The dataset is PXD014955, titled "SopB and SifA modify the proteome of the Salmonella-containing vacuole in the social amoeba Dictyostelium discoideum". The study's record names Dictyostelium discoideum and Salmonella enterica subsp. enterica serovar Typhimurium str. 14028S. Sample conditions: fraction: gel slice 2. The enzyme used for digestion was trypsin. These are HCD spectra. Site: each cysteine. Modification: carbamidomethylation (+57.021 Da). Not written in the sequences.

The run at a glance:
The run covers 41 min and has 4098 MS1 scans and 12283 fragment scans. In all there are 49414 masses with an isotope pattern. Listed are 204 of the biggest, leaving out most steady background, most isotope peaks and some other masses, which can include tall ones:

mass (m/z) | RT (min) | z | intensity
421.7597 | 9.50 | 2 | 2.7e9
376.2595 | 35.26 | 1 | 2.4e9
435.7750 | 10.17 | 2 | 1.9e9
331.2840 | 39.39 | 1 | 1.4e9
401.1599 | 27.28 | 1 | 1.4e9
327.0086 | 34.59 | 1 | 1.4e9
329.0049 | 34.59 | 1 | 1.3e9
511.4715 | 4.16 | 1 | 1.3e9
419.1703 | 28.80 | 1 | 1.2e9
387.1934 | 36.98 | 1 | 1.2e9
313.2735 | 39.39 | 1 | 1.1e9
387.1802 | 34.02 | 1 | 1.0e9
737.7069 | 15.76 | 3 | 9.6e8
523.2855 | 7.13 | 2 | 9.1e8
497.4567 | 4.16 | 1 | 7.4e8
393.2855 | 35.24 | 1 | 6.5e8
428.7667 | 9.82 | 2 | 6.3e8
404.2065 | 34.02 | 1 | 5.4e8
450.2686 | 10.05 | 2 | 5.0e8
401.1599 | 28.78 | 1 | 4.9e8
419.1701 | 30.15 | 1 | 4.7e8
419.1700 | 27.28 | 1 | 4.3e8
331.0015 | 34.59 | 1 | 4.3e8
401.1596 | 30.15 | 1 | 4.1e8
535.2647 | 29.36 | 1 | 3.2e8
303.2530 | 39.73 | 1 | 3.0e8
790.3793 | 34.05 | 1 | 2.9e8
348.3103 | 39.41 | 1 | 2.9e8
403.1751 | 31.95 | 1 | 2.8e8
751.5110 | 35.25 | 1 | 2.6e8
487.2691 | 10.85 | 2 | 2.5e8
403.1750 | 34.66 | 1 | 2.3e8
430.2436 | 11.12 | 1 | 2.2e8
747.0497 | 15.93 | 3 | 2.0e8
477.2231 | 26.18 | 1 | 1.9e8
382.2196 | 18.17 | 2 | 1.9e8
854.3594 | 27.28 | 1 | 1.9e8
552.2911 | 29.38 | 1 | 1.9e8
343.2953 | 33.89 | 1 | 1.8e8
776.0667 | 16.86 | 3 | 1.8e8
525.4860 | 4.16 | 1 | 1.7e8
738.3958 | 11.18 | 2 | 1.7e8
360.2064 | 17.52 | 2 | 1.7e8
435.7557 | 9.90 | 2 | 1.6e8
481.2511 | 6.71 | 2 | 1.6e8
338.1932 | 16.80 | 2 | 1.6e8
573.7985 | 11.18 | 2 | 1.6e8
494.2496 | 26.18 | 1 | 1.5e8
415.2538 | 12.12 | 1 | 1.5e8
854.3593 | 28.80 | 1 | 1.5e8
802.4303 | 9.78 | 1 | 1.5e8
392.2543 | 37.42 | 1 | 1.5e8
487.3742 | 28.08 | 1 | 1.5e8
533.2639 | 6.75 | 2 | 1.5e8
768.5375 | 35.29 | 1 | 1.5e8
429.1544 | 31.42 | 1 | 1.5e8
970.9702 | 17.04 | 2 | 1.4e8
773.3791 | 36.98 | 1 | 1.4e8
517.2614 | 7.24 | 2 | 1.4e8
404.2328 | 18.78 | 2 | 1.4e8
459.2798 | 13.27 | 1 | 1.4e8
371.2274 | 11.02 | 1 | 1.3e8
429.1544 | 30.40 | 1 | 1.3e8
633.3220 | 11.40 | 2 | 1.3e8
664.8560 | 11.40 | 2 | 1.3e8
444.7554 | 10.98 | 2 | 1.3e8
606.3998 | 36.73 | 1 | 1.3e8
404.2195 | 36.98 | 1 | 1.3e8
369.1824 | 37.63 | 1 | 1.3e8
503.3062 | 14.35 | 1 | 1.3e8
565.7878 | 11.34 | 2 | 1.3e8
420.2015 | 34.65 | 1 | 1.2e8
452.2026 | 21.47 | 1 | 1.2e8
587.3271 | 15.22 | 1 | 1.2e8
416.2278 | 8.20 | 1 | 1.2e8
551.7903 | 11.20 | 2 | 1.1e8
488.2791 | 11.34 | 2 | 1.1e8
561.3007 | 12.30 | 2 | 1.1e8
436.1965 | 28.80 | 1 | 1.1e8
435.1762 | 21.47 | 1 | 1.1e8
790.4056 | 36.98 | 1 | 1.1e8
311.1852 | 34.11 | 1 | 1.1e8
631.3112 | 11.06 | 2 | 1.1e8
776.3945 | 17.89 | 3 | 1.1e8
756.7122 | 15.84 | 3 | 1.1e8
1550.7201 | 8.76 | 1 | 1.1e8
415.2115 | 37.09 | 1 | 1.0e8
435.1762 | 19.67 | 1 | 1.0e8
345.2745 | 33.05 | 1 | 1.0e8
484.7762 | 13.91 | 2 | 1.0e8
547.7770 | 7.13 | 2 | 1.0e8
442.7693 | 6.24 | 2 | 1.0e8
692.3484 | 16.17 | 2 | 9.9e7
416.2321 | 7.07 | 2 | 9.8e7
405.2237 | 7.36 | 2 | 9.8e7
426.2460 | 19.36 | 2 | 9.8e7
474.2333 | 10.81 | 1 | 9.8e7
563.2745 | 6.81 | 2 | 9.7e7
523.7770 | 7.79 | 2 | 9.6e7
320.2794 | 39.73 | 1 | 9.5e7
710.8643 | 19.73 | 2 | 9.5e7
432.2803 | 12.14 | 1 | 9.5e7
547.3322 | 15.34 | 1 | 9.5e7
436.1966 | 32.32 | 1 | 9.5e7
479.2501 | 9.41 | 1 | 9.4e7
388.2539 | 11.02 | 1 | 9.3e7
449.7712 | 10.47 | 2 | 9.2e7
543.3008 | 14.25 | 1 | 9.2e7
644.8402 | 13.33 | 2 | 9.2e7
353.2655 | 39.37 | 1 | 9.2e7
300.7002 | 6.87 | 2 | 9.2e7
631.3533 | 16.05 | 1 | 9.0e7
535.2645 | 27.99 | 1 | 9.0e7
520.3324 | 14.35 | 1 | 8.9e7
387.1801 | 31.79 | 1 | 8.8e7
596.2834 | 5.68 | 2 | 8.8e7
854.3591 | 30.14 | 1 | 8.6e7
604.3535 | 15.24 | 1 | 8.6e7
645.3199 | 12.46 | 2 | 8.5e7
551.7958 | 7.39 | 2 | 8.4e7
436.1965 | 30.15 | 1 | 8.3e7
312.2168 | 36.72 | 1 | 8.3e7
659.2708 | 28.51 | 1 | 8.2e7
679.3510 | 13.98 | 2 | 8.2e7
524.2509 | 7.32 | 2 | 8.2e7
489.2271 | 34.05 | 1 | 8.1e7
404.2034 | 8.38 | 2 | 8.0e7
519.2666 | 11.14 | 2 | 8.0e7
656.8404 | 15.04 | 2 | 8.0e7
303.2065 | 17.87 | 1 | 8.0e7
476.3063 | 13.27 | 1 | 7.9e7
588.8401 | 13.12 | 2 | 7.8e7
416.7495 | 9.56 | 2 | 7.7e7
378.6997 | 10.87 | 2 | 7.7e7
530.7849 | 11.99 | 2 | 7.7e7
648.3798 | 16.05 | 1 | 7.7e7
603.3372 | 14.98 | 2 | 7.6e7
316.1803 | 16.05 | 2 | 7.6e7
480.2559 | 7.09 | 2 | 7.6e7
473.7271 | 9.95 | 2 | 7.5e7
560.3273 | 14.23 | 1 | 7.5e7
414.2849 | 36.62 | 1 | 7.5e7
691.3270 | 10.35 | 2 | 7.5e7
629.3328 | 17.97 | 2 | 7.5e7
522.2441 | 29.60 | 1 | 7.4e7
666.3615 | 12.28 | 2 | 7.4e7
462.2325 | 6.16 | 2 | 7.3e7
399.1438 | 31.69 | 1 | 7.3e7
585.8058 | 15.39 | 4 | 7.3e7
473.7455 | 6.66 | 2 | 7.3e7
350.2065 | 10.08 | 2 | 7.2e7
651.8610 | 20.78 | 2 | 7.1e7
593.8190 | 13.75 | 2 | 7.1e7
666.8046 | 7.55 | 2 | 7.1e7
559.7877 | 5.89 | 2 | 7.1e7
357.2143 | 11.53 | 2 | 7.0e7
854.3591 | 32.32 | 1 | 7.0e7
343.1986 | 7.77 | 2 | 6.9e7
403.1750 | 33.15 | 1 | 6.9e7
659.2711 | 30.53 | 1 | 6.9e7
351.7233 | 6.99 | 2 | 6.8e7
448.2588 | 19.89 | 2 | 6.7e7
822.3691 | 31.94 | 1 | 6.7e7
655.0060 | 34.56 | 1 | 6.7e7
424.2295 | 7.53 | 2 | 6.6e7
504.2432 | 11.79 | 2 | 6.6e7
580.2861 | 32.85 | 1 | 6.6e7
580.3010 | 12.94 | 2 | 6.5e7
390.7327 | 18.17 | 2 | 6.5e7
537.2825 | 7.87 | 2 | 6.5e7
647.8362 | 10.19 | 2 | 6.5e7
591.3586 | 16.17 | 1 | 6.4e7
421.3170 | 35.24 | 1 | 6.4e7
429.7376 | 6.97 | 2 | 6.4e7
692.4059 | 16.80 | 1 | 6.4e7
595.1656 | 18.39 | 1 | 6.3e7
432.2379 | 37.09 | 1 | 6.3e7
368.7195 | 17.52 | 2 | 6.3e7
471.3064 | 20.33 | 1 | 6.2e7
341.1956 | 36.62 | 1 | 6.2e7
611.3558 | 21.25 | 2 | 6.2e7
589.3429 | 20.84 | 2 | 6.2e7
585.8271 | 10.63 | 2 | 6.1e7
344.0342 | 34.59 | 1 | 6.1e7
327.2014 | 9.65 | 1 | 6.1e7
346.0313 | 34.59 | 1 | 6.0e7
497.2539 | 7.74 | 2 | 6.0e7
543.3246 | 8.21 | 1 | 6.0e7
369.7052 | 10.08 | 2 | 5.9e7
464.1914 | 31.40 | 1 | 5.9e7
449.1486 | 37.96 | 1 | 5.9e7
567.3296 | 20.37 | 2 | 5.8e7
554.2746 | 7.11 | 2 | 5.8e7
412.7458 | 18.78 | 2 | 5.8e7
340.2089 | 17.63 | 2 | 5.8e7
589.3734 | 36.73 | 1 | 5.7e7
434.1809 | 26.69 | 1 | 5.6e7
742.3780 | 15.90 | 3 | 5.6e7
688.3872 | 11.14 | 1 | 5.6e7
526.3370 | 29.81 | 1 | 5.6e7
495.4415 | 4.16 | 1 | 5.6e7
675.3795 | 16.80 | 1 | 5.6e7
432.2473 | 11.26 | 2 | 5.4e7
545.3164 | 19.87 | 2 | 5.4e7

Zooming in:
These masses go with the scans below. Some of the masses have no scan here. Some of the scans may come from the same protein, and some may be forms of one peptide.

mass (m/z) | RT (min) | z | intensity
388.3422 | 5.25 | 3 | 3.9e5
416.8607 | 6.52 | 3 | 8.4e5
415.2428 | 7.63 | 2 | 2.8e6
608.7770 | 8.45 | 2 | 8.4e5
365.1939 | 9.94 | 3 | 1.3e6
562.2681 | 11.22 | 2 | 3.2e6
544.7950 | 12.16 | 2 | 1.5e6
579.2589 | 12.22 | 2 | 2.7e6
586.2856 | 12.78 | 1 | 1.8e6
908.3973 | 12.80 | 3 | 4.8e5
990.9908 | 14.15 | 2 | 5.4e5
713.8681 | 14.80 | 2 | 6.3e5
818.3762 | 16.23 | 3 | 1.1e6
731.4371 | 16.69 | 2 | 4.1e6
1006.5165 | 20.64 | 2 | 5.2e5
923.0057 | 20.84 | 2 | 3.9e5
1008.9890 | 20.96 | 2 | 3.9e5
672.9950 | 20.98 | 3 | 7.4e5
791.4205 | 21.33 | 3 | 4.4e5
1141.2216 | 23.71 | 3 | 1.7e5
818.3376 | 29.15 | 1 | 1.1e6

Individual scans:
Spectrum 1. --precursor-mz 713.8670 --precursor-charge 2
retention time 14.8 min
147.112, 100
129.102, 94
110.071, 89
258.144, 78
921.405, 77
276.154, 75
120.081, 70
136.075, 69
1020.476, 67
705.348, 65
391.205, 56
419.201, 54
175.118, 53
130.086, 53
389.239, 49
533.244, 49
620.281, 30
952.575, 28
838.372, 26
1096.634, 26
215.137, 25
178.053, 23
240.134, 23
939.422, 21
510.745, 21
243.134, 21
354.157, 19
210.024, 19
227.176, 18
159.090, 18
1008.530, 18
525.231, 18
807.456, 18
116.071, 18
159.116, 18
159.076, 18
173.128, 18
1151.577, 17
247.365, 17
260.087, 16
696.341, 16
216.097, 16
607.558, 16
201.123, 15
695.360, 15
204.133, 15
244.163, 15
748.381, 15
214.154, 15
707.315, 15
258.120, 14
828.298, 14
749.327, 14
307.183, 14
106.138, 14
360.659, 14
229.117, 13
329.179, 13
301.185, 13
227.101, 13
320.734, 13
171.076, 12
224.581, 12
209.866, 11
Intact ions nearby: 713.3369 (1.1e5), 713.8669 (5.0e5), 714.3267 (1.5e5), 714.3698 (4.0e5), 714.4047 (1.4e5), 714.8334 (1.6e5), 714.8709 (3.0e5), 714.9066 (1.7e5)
Best candidate: [Gln->pyro-Glu]-QGIHNSFATVLEK
Conf.: very high
From: Integrator complex subunit 3 homolog (ints3, Q55EZ4)
Annotation: 147.11 (y1 +K); 276.15 (y2 +E); 389.24 (y3 +L); 807.46 (y7); 1008.53 (y9 +NS); 419.20 (b4); 533.24 (b5 +N); 620.28 (b6 +S); 838.37 (b8 +FA); 939.42 (b9 +T); 1151.58 (b11 +VL); 129.10 (y1-H2O); 130.09 (y1-NH3); 258.14 (y2-H2O); 749.33 (b7-H2O); 921.41 (b9-H2O); 1020.48 (b10-H2O); 510.75 (b10-H2O^2); 391.21 (a4); 705.35 (p-NH3^2); 173.13 (int TV-CO); 201.12 (int TV); 215.14 (int LE-CO); 243.13 (int LE); 110.07 (imm H); 120.08 (imm F)

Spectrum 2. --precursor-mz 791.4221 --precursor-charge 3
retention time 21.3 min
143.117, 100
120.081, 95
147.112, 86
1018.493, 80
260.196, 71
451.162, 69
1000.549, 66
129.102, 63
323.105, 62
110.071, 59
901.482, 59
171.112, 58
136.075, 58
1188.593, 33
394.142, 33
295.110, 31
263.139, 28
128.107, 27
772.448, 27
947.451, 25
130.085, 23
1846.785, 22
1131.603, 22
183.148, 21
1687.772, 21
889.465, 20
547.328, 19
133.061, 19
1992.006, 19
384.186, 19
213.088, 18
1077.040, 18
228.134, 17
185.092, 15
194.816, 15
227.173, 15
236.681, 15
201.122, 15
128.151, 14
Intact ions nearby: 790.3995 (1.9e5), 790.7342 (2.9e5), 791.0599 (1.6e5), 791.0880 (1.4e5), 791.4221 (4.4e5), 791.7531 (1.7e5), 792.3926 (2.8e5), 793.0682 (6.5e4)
Best candidate: GIETPLGVLSM[Oxidation]EQVENGELVLK via the M+1 peak
Conf.: high
From: Poly [ADP-ribose] polymerase (DDB_G0289141, Q54HY5)
Annotation: 147.11 (y1 +K); 260.20 (y2 +L); 236.68 (y4^2 +LV); 772.45 (y7 +NGE); 901.48 (y8 +E); 1000.55 (y9 +V); 171.11 (b2 +GI); 129.10 (y1-H2O); 130.09 (y1-NH3); 143.12 (a2)

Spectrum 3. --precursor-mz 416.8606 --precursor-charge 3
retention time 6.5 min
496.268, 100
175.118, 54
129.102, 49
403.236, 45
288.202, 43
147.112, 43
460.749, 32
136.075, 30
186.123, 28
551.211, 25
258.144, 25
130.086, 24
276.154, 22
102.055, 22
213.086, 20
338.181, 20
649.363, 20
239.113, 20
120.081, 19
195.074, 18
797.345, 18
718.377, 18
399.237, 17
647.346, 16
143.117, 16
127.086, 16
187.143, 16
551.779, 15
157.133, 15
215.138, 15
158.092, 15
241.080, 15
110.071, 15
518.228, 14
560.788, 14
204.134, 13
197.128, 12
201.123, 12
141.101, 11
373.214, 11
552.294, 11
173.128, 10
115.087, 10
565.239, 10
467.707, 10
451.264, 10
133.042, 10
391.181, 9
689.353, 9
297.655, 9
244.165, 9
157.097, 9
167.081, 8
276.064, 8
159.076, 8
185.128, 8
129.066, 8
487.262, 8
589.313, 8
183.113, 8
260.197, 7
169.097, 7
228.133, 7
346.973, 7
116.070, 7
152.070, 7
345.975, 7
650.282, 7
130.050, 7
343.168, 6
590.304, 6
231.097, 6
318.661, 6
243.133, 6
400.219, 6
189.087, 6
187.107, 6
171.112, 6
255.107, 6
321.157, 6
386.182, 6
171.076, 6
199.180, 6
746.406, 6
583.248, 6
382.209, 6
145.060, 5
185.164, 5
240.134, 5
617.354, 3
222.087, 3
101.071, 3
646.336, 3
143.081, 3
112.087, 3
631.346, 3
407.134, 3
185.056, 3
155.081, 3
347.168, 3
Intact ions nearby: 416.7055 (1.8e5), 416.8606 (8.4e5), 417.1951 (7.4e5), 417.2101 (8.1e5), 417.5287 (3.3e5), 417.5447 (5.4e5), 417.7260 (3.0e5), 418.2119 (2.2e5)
Best candidate: NVTHFVCDEK
Conf.: very high
From: Poly [ADP-ribose] polymerase (DDB_G0289141, Q54HY5)
Annotation: 147.11 (y1 +K); 276.15 (y2 +E); 391.18 (y3 +D); 551.21 (y4 +C); 650.28 (y5 +V); 797.35 (y6 +F); 467.71 (y7^2 +H); 518.23 (y8^2 +T); 129.10 (y1-H2O); 130.09 (y1-NH3); 258.14 (y2-H2O); 186.12 (a2); 102.06 (imm E); 110.07 (imm H); 120.08 (imm F); 133.04 (imm C(cam))

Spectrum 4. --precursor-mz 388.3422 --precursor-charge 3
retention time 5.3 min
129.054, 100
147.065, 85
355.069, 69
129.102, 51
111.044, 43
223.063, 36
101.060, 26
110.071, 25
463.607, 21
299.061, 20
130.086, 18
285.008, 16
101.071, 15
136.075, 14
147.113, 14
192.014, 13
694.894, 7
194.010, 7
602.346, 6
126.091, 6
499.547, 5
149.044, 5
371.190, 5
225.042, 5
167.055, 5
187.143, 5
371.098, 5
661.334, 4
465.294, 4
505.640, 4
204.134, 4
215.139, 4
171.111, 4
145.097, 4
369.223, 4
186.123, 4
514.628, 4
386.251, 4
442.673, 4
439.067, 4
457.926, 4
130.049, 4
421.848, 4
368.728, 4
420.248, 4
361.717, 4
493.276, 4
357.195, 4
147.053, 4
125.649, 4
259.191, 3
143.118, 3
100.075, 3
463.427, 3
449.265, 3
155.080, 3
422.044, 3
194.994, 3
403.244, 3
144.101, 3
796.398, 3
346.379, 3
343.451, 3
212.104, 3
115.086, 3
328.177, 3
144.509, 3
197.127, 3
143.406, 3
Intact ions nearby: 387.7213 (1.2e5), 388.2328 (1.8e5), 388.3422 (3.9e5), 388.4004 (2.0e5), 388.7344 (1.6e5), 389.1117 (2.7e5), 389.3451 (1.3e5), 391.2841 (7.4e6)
Best candidate: not identified

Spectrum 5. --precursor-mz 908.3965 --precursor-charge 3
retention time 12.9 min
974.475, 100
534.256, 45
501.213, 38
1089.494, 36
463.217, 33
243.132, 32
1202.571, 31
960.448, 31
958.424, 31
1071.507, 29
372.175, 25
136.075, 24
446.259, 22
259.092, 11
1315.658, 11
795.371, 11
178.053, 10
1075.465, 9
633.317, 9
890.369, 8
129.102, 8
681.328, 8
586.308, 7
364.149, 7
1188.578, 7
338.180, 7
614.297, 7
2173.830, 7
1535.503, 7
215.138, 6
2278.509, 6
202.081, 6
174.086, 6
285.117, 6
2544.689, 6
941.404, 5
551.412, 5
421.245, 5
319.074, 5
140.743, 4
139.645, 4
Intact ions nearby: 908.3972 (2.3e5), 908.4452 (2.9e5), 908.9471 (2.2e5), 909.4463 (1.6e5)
Best candidate: NSTNQSDFHDNEYVIYNTNQYR via the M+1 peak
Conf.: high
From: Poly [ADP-ribose] polymerase (DDB_G0289141, Q54HY5)
Annotation: 338.18 (y2 +YR); 681.33 (y5 +TNQ); 795.37 (y6 +N); 958.42 (y7 +Y); 1071.51 (y8 +I); 202.08 (b2 +NS); 941.40 (y7-NH3); 285.12 (b3-H2O); 174.09 (a2); 136.08 (imm Y)

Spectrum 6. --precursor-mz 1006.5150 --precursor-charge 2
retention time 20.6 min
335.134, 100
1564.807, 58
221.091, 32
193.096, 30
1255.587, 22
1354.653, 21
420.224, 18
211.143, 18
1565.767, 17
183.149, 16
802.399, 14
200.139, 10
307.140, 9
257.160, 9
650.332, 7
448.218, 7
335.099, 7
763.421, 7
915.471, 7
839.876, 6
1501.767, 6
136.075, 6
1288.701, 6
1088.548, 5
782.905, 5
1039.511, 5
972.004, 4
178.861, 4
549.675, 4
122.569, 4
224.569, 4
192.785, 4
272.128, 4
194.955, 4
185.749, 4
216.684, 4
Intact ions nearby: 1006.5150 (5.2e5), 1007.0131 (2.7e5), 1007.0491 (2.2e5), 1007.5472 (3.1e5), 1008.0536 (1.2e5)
Best candidate: GYNIPIVSEEFITESVSK
Conf.: high
From: Poly [ADP-ribose] polymerase (DDB_G0289141, Q54HY5)
Annotation: 650.33 (y6); 763.42 (y7 +I); 1255.59 (y11); 1354.65 (y12 +V); 1564.81 (y14 +PI); 782.91 (y14^2); 221.09 (b2 +GY); 335.13 (b3 +N); 448.22 (b4 +I); 193.10 (a2); 307.14 (a3); 420.22 (a4); 183.15 (int IP-CO); 211.14 (int IP); 136.08 (imm Y)

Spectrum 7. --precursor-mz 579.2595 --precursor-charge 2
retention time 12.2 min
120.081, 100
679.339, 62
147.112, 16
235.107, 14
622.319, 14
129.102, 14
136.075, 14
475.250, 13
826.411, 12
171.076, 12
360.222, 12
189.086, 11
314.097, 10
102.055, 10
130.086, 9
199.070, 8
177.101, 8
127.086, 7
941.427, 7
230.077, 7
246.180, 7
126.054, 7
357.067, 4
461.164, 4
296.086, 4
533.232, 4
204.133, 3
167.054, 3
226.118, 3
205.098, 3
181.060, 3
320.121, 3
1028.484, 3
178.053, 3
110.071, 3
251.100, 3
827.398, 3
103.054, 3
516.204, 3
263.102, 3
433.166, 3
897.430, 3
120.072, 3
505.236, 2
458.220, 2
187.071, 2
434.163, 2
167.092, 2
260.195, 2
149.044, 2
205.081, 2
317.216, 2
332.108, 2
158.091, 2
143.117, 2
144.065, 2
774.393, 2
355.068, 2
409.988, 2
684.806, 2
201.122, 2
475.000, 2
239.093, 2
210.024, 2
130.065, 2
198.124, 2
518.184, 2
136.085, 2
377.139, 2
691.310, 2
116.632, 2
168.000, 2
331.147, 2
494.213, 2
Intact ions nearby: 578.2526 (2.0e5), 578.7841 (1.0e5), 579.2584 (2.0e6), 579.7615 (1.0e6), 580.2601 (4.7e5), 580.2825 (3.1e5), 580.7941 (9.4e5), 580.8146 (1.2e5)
Best candidate: ESDFGFDNVK
Conf.: very high
From: Poly [ADP-ribose] polymerase (DDB_G0289141, Q54HY5)
Annotation: 147.11 (y1 +K); 246.18 (y2 +V); 360.22 (y3 +N); 475.25 (y4 +D); 622.32 (y5 +F); 679.34 (y6 +G); 826.41 (y7 +F); 941.43 (y8 +D); 332.11 (b3 +ESD); 129.10 (y1-H2O); 130.09 (y1-NH3); 458.22 (y4-NH3); 199.07 (b2-H2O); 314.10 (b3-H2O); 461.16 (b4-H2O); 518.18 (b5-H2O); 102.06 (a1); 189.09 (a2); 177.10 (int FG-CO); 205.10 (int FG); 230.08 (int DN); 235.11 (int DF-CO); 263.10 (int DF); 320.12 (int DFG); 434.16 (int GFDN); 120.08 (imm F)

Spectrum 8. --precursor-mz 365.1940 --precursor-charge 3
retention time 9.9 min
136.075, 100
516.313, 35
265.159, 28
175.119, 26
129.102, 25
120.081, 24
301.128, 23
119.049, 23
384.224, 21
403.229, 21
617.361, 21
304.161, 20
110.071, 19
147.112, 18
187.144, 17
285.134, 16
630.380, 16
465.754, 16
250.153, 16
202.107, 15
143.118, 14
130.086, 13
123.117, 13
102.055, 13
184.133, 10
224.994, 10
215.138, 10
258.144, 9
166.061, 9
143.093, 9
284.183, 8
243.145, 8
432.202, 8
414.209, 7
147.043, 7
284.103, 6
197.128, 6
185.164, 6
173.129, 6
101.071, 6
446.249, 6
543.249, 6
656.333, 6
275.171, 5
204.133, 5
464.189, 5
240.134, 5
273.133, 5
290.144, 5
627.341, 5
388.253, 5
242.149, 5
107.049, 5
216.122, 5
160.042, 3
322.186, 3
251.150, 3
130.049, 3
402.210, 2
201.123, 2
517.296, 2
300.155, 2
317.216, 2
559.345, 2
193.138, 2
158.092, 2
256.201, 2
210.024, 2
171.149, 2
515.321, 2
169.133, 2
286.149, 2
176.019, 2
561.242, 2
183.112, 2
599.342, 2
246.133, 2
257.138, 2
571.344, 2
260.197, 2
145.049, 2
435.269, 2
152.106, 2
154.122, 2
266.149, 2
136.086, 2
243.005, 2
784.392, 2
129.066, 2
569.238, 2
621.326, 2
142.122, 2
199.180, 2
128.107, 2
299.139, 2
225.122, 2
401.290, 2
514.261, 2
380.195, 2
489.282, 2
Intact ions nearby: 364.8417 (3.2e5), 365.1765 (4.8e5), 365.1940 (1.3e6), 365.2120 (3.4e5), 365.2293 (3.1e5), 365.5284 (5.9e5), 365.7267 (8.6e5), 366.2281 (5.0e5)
Best candidate: YYHLELQK
Conf.: very high
From: Poly [ADP-ribose] polymerase (DDB_G0289141, Q54HY5)
Annotation: 147.11 (y1 +K); 275.17 (y2 +Q); 388.25 (y3 +L); 517.30 (y4 +E); 630.38 (y5 +L); 384.22 (y6^2 +H); 465.75 (y7^2 +Y); 464.19 (b3 +YYH); 129.10 (y1-H2O); 130.09 (y1-NH3); 258.14 (y2-NH3); 299.14 (a2); 380.20 (int HLE); 414.21 (int YHL); 101.07 (imm Q); 102.06 (imm E); 110.07 (imm H); 136.08 (imm Y)

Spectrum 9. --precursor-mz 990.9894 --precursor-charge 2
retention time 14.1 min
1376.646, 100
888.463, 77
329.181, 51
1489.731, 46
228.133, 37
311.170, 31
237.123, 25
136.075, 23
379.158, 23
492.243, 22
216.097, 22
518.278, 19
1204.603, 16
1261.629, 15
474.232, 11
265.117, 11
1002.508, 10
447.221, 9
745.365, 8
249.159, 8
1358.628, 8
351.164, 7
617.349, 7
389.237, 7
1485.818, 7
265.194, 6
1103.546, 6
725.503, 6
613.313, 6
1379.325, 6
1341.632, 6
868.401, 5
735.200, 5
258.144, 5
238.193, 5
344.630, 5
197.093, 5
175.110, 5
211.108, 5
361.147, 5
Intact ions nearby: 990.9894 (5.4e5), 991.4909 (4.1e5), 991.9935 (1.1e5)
Best candidate: INTYLN[Deamidated]GTTNPSSVELEK
Conf.: high
From: Poly [ADP-ribose] polymerase (DDB_G0289141, Q54HY5)
Annotation: 389.24 (y3 +LEK); 518.28 (y4 +E); 617.35 (y5 +V); 888.46 (y8 +PSS); 1002.51 (y9 +N); 1103.55 (y10 +T); 1204.60 (y11 +T); 1261.63 (y12 +G); 1376.65 (y13 +N[Deamidated]); 1489.73 (y14 +L); 745.37 (y14^2); 228.13 (b2 +IN); 329.18 (b3 +T); 492.24 (b4 +Y); 258.14 (y2-H2O); 1358.63 (y13-H2O); 211.11 (b2-NH3); 311.17 (b3-H2O); 474.23 (b4-H2O); 216.10 (int NT); 237.12 (int TY-CO); 265.12 (int TY); 361.15 (int NTY-H2O); 379.16 (int NTY); 613.31 (int PSSVEL); 136.08 (imm Y)

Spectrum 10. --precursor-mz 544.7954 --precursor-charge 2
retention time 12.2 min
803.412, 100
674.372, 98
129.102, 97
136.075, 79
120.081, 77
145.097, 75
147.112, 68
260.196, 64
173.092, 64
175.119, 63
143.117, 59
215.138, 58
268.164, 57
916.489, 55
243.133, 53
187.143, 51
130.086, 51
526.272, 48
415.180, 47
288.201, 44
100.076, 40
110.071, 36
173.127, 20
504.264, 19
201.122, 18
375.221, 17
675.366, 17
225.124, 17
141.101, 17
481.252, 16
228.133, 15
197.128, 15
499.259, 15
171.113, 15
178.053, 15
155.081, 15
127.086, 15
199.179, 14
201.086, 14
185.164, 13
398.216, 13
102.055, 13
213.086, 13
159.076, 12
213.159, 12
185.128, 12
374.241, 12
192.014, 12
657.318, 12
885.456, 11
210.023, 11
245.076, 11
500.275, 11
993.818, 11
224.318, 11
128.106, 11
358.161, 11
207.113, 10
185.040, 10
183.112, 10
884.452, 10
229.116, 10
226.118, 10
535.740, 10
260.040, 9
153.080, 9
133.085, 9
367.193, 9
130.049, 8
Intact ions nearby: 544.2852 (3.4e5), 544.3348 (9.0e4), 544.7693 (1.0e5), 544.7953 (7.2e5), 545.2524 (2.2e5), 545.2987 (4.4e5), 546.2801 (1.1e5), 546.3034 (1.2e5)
Best candidate: ATLEGIEDIK
Conf.: very high
From: SMCHD1 ribosomal S5 domain-containing protein (DDB_G0277185, Q86K74)
Annotation: 147.11 (y1 +K); 260.20 (y2 +I); 375.22 (y3 +D); 504.26 (y4 +E); 674.37 (y6 +GI); 803.41 (y7 +E); 916.49 (y8 +L); 173.09 (b2 +AT); 129.10 (y1-H2O); 130.09 (y1-NH3); 500.28 (y9-H2O^2); 155.08 (b2-H2O); 268.16 (b3-H2O); 145.10 (a2); 358.16 (int IED); 415.18 (int GIED); 102.06 (imm E)

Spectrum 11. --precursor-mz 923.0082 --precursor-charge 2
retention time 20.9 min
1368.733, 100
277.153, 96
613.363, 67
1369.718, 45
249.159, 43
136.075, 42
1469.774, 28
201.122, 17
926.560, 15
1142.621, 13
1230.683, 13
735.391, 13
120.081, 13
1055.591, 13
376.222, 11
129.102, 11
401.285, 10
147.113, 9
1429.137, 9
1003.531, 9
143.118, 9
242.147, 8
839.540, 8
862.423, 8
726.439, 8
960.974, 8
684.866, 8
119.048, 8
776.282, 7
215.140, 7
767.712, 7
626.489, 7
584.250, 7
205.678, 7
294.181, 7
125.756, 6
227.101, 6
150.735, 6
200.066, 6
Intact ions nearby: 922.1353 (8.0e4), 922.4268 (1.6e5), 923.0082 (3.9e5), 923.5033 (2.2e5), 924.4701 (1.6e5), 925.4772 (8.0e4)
Best candidate: YLVTPESESLIPDIIR
Conf.: very high
From: Integrator complex subunit 3 homolog (ints3, Q55EZ4)
Annotation: 401.29 (y3 +IIR); 613.36 (y5 +PD); 726.44 (y6 +I); 839.54 (y7 +L); 926.56 (y8 +S); 1055.59 (y9 +E); 1142.62 (y10 +S); 1368.73 (y12 +PE); 684.87 (y12^2); 1469.77 (y13 +T); 735.39 (y13^2); 277.15 (b2 +YL); 376.22 (b3 +V); 249.16 (a2); 201.12 (int VT); 227.10 (int PE); 136.08 (imm Y)

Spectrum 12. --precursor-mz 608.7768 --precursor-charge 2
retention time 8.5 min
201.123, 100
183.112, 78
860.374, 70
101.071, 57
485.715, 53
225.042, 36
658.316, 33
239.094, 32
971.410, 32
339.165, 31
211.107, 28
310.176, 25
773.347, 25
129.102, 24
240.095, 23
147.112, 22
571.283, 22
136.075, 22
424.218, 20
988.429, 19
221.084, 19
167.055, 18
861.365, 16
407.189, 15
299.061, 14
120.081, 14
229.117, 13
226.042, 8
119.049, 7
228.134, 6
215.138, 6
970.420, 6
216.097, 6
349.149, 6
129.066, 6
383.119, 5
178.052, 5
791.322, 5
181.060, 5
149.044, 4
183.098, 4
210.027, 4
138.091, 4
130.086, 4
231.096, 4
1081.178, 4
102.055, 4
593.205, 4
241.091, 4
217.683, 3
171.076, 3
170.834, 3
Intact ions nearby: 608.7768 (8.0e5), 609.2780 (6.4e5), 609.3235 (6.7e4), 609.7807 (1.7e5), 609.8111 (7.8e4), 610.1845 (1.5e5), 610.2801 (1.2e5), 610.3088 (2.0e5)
Best candidate: EVQSDSFNYK
Conf.: very high
From: Poly [ADP-ribose] polymerase (DDB_G0289141, Q54HY5)
Annotation: 147.11 (y1 +K); 310.18 (y2 +Y); 424.22 (y3 +N); 571.28 (y4 +F); 658.32 (y5 +S); 773.35 (y6 +D); 860.37 (y7 +S); 988.43 (y8 +Q); 229.12 (b2 +EV); 129.10 (y1-H2O); 130.09 (y1-NH3); 407.19 (y3-NH3); 970.42 (y8-H2O); 971.41 (y8-NH3); 485.72 (y8-H2O^2); 211.11 (b2-H2O); 339.17 (b3-H2O); 102.06 (a1); 201.12 (a2); 216.10 (int QS); 228.13 (int VQ); 349.15 (int SFN); 101.07 (imm Q); 120.08 (imm F); 136.08 (imm Y)

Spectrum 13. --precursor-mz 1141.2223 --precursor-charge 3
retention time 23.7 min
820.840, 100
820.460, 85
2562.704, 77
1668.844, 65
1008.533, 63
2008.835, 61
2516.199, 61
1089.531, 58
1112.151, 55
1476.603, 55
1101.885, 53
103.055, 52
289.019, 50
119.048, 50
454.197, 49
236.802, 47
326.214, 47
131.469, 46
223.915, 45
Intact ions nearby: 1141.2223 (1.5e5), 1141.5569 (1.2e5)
Best candidate: no peptide assigned

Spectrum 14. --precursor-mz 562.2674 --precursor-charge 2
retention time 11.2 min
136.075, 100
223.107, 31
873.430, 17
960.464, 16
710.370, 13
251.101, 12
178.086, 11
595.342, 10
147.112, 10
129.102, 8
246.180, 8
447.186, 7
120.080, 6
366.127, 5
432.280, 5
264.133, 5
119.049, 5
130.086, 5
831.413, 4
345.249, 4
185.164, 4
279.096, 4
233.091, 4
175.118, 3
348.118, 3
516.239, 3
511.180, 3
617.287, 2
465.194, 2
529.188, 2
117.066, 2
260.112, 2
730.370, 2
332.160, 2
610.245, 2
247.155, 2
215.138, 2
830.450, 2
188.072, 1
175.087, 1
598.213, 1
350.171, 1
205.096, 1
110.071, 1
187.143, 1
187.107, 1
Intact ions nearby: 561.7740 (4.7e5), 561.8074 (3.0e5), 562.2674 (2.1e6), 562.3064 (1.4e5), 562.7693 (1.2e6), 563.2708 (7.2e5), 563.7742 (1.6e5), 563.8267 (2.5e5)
Best candidate: YSYDYSVVK
Conf.: very high
From: Poly [ADP-ribose] polymerase (DDB_G0289141, Q54HY5)
Annotation: 147.11 (y1 +K); 246.18 (y2 +V); 345.25 (y3 +V); 432.28 (y4 +S); 595.34 (y5 +Y); 710.37 (y6 +D); 873.43 (y7 +Y); 960.46 (y8 +S); 251.10 (b2 +YS); 529.19 (b4 +YD); 129.10 (y1-H2O); 130.09 (y1-NH3); 233.09 (b2-H2O); 511.18 (b4-H2O); 223.11 (a2); 187.11 (int SV); 279.10 (int YD); 332.16 (int YSV-H2O); 348.12 (int SYD-H2O); 350.17 (int YSV); 366.13 (int SYD); 465.19 (int DYSV); 136.08 (imm Y)

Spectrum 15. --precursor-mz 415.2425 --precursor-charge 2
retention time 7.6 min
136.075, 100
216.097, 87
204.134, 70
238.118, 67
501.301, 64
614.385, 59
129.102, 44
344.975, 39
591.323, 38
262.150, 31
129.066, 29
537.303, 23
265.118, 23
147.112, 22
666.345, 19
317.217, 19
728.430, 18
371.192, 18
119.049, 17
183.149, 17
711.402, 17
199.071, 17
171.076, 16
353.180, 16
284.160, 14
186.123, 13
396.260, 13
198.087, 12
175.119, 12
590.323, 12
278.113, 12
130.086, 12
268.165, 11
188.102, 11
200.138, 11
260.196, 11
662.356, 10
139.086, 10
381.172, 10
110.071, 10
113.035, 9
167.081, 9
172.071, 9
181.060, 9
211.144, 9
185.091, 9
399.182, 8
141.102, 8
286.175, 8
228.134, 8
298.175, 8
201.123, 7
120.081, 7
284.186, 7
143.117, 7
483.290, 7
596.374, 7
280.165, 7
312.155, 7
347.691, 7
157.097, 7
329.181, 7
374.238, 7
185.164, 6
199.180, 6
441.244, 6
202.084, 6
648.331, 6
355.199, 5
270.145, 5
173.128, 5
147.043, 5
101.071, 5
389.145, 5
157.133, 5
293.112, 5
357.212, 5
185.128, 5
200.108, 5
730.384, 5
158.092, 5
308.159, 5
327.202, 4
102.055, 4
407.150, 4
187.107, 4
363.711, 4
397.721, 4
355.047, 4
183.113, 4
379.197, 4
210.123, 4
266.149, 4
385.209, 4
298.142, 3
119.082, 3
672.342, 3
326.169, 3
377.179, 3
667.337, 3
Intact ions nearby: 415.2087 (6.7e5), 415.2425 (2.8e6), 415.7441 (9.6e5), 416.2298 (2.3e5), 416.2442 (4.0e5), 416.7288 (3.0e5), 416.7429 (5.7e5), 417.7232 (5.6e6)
Best candidate: TNLSPLGK
Conf.: very high
From: Poly [ADP-ribose] polymerase (DDB_G0289141, Q54HY5)
Annotation: 147.11 (y1 +K); 204.13 (y2 +G); 317.22 (y3 +L); 501.30 (y5 +SP); 614.39 (y6 +L); 728.43 (y7 +N); 216.10 (b2 +TN); 329.18 (b3 +L); 129.10 (y1-H2O); 130.09 (y1-NH3); 186.12 (y2-H2O); 187.11 (y2-NH3); 396.26 (y4-H2O); 483.29 (y5-H2O); 596.37 (y6-H2O); 711.40 (y7-NH3); 198.09 (b2-H2O); 199.07 (b2-NH3); 312.16 (b3-NH3); 399.18 (b4-NH3); 666.35 (b7-NH3); 188.10 (a2); 268.17 (int PLG); 280.17 (int LSP-H2O); 298.18 (int LSP); 355.20 (int SPLG)

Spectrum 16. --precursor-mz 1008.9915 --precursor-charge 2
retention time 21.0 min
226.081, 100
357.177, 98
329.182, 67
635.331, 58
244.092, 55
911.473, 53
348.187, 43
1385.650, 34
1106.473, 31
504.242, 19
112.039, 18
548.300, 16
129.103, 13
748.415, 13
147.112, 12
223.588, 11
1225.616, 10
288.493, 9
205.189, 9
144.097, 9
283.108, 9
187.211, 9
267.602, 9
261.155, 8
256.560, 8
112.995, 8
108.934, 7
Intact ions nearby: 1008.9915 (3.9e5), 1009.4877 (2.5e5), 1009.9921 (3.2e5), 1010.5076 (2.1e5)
Best candidate: [Acetyl]-SNIFQSCNIYLSTVSNK
Conf.: very high
From: Poly [ADP-ribose] polymerase (DDB_G0289141, Q54HY5)
Annotation: 147.11 (y1 +K); 261.16 (y2 +N); 348.19 (y3 +S); 548.30 (y5 +TV); 635.33 (y6 +S); 748.42 (y7 +L); 911.47 (y8 +Y); 1385.65 (y12); 244.09 (b2 +[Acetyl]-SN); 357.18 (b3 +I); 504.24 (b4 +F); 1106.47 (b9); 129.10 (y1-H2O); 226.08 (b2-H2O); 329.18 (a3)

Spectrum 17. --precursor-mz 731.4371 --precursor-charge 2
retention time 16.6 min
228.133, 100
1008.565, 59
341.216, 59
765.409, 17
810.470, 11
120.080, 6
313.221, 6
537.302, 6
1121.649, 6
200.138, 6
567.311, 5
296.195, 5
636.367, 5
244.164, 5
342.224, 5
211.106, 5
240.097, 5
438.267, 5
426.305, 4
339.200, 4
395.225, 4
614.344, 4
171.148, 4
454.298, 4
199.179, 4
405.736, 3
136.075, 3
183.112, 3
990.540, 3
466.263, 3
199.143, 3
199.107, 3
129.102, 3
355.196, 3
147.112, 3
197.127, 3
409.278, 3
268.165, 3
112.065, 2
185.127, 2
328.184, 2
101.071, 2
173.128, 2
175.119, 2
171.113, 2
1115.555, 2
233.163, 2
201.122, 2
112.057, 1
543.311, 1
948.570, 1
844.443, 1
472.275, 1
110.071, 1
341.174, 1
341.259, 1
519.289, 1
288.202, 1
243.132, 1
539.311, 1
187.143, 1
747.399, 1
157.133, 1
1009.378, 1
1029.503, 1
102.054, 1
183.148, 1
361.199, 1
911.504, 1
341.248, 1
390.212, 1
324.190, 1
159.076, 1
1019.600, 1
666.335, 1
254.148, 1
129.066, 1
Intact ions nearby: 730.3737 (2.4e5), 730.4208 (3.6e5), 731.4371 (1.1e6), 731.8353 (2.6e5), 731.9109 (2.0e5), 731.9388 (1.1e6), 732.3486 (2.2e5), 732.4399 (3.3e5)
Best candidate: LNIIPTPVAAVEPK
Conf.: very high
From: Poly [ADP-ribose] polymerase (DDB_G0289141, Q54HY5)
Annotation: 147.11 (y1 +K); 244.16 (y2 +P); 472.28 (y4 +VE); 543.31 (y5 +A); 614.34 (y6 +A); 810.47 (y8 +PV); 405.74 (y8^2); 1008.57 (y10 +PT); 1121.65 (y11 +I); 228.13 (b2 +LN); 341.22 (b3 +I); 454.30 (b4 +I); 129.10 (y1-H2O); 355.20 (y3-H2O); 211.11 (b2-NH3); 324.19 (b3-NH3); 200.14 (a2); 313.22 (a3); 426.31 (a4); 171.11 (int VA); 197.13 (int PV); 199.11 (int PT); 268.17 (int PVA); 339.20 (int PVAA); 395.23 (int PTPV); 438.27 (int NIIP); 466.26 (int PTPVA); 537.30 (int PTPVAA); 567.31 (int PVAAVE); 102.05 (imm E)

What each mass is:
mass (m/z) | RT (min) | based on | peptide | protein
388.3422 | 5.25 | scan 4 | unknown | -
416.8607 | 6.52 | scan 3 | NVTHFVCDEK | Poly [ADP-ribose] polymerase (Q54HY5)
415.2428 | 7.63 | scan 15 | TNLSPLGK | Poly [ADP-ribose] polymerase (Q54HY5)
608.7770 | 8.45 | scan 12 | EVQSDSFNYK | Poly [ADP-ribose] polymerase (Q54HY5)
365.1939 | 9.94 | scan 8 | YYHLELQK | Poly [ADP-ribose] polymerase (Q54HY5)
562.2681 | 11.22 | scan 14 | YSYDYSVVK | Poly [ADP-ribose] polymerase (Q54HY5)
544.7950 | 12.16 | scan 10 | ATLEGIEDIK | SMCHD1 ribosomal S5 domain-containing protein (Q86K74)
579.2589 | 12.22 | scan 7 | ESDFGFDNVK | Poly [ADP-ribose] polymerase (Q54HY5)
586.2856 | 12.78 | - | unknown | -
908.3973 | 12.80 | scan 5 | NSTNQSDFHDNEYVIYNTNQYR via the M+1 peak | Poly [ADP-ribose] polymerase (Q54HY5)
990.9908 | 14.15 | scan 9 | INTYLN[Deamidated]GTTNPSSVELEK | Poly [ADP-ribose] polymerase (Q54HY5)
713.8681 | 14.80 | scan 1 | [Gln->pyro-Glu]-QGIHNSFATVLEK | ints3
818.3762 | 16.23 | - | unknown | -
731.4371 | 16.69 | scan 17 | LNIIPTPVAAVEPK | Poly [ADP-ribose] polymerase (Q54HY5)
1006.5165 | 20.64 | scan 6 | GYNIPIVSEEFITESVSK | Poly [ADP-ribose] polymerase (Q54HY5)
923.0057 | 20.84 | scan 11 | YLVTPESESLIPDIIR | ints3
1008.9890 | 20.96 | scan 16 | [Acetyl]-SNIFQSCNIYLSTVSNK | Poly [ADP-ribose] polymerase (Q54HY5)
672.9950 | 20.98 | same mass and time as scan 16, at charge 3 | [Acetyl]-SNIFQSCNIYLSTVSNK | Poly [ADP-ribose] polymerase (Q54HY5)
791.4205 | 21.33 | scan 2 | GIETPLGVLSM[Oxidation]EQVENGELVLK via the M+1 peak | Poly [ADP-ribose] polymerase (Q54HY5)
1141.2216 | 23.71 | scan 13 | unknown | -
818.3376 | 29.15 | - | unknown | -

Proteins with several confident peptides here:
- Scans 1 and 11: 2 peptides of Integrator complex subunit 3 homolog (ints3, Q55EZ4). These scans cover residues 354-369 and 473-485 of its 1520 residues.
- Scans 2, 3, 5, 6, 7, 8, 9, 12, 14, 15, 16 and 17: 12 peptides of Poly [ADP-ribose] polymerase (DDB_G0289141, Q54HY5). These scans cover residues 2-18, 39-58, 62-79, 85-94, 272-279, 386-407, 409-426, 492-508, 643-664 and 698-711 of its 1803 residues.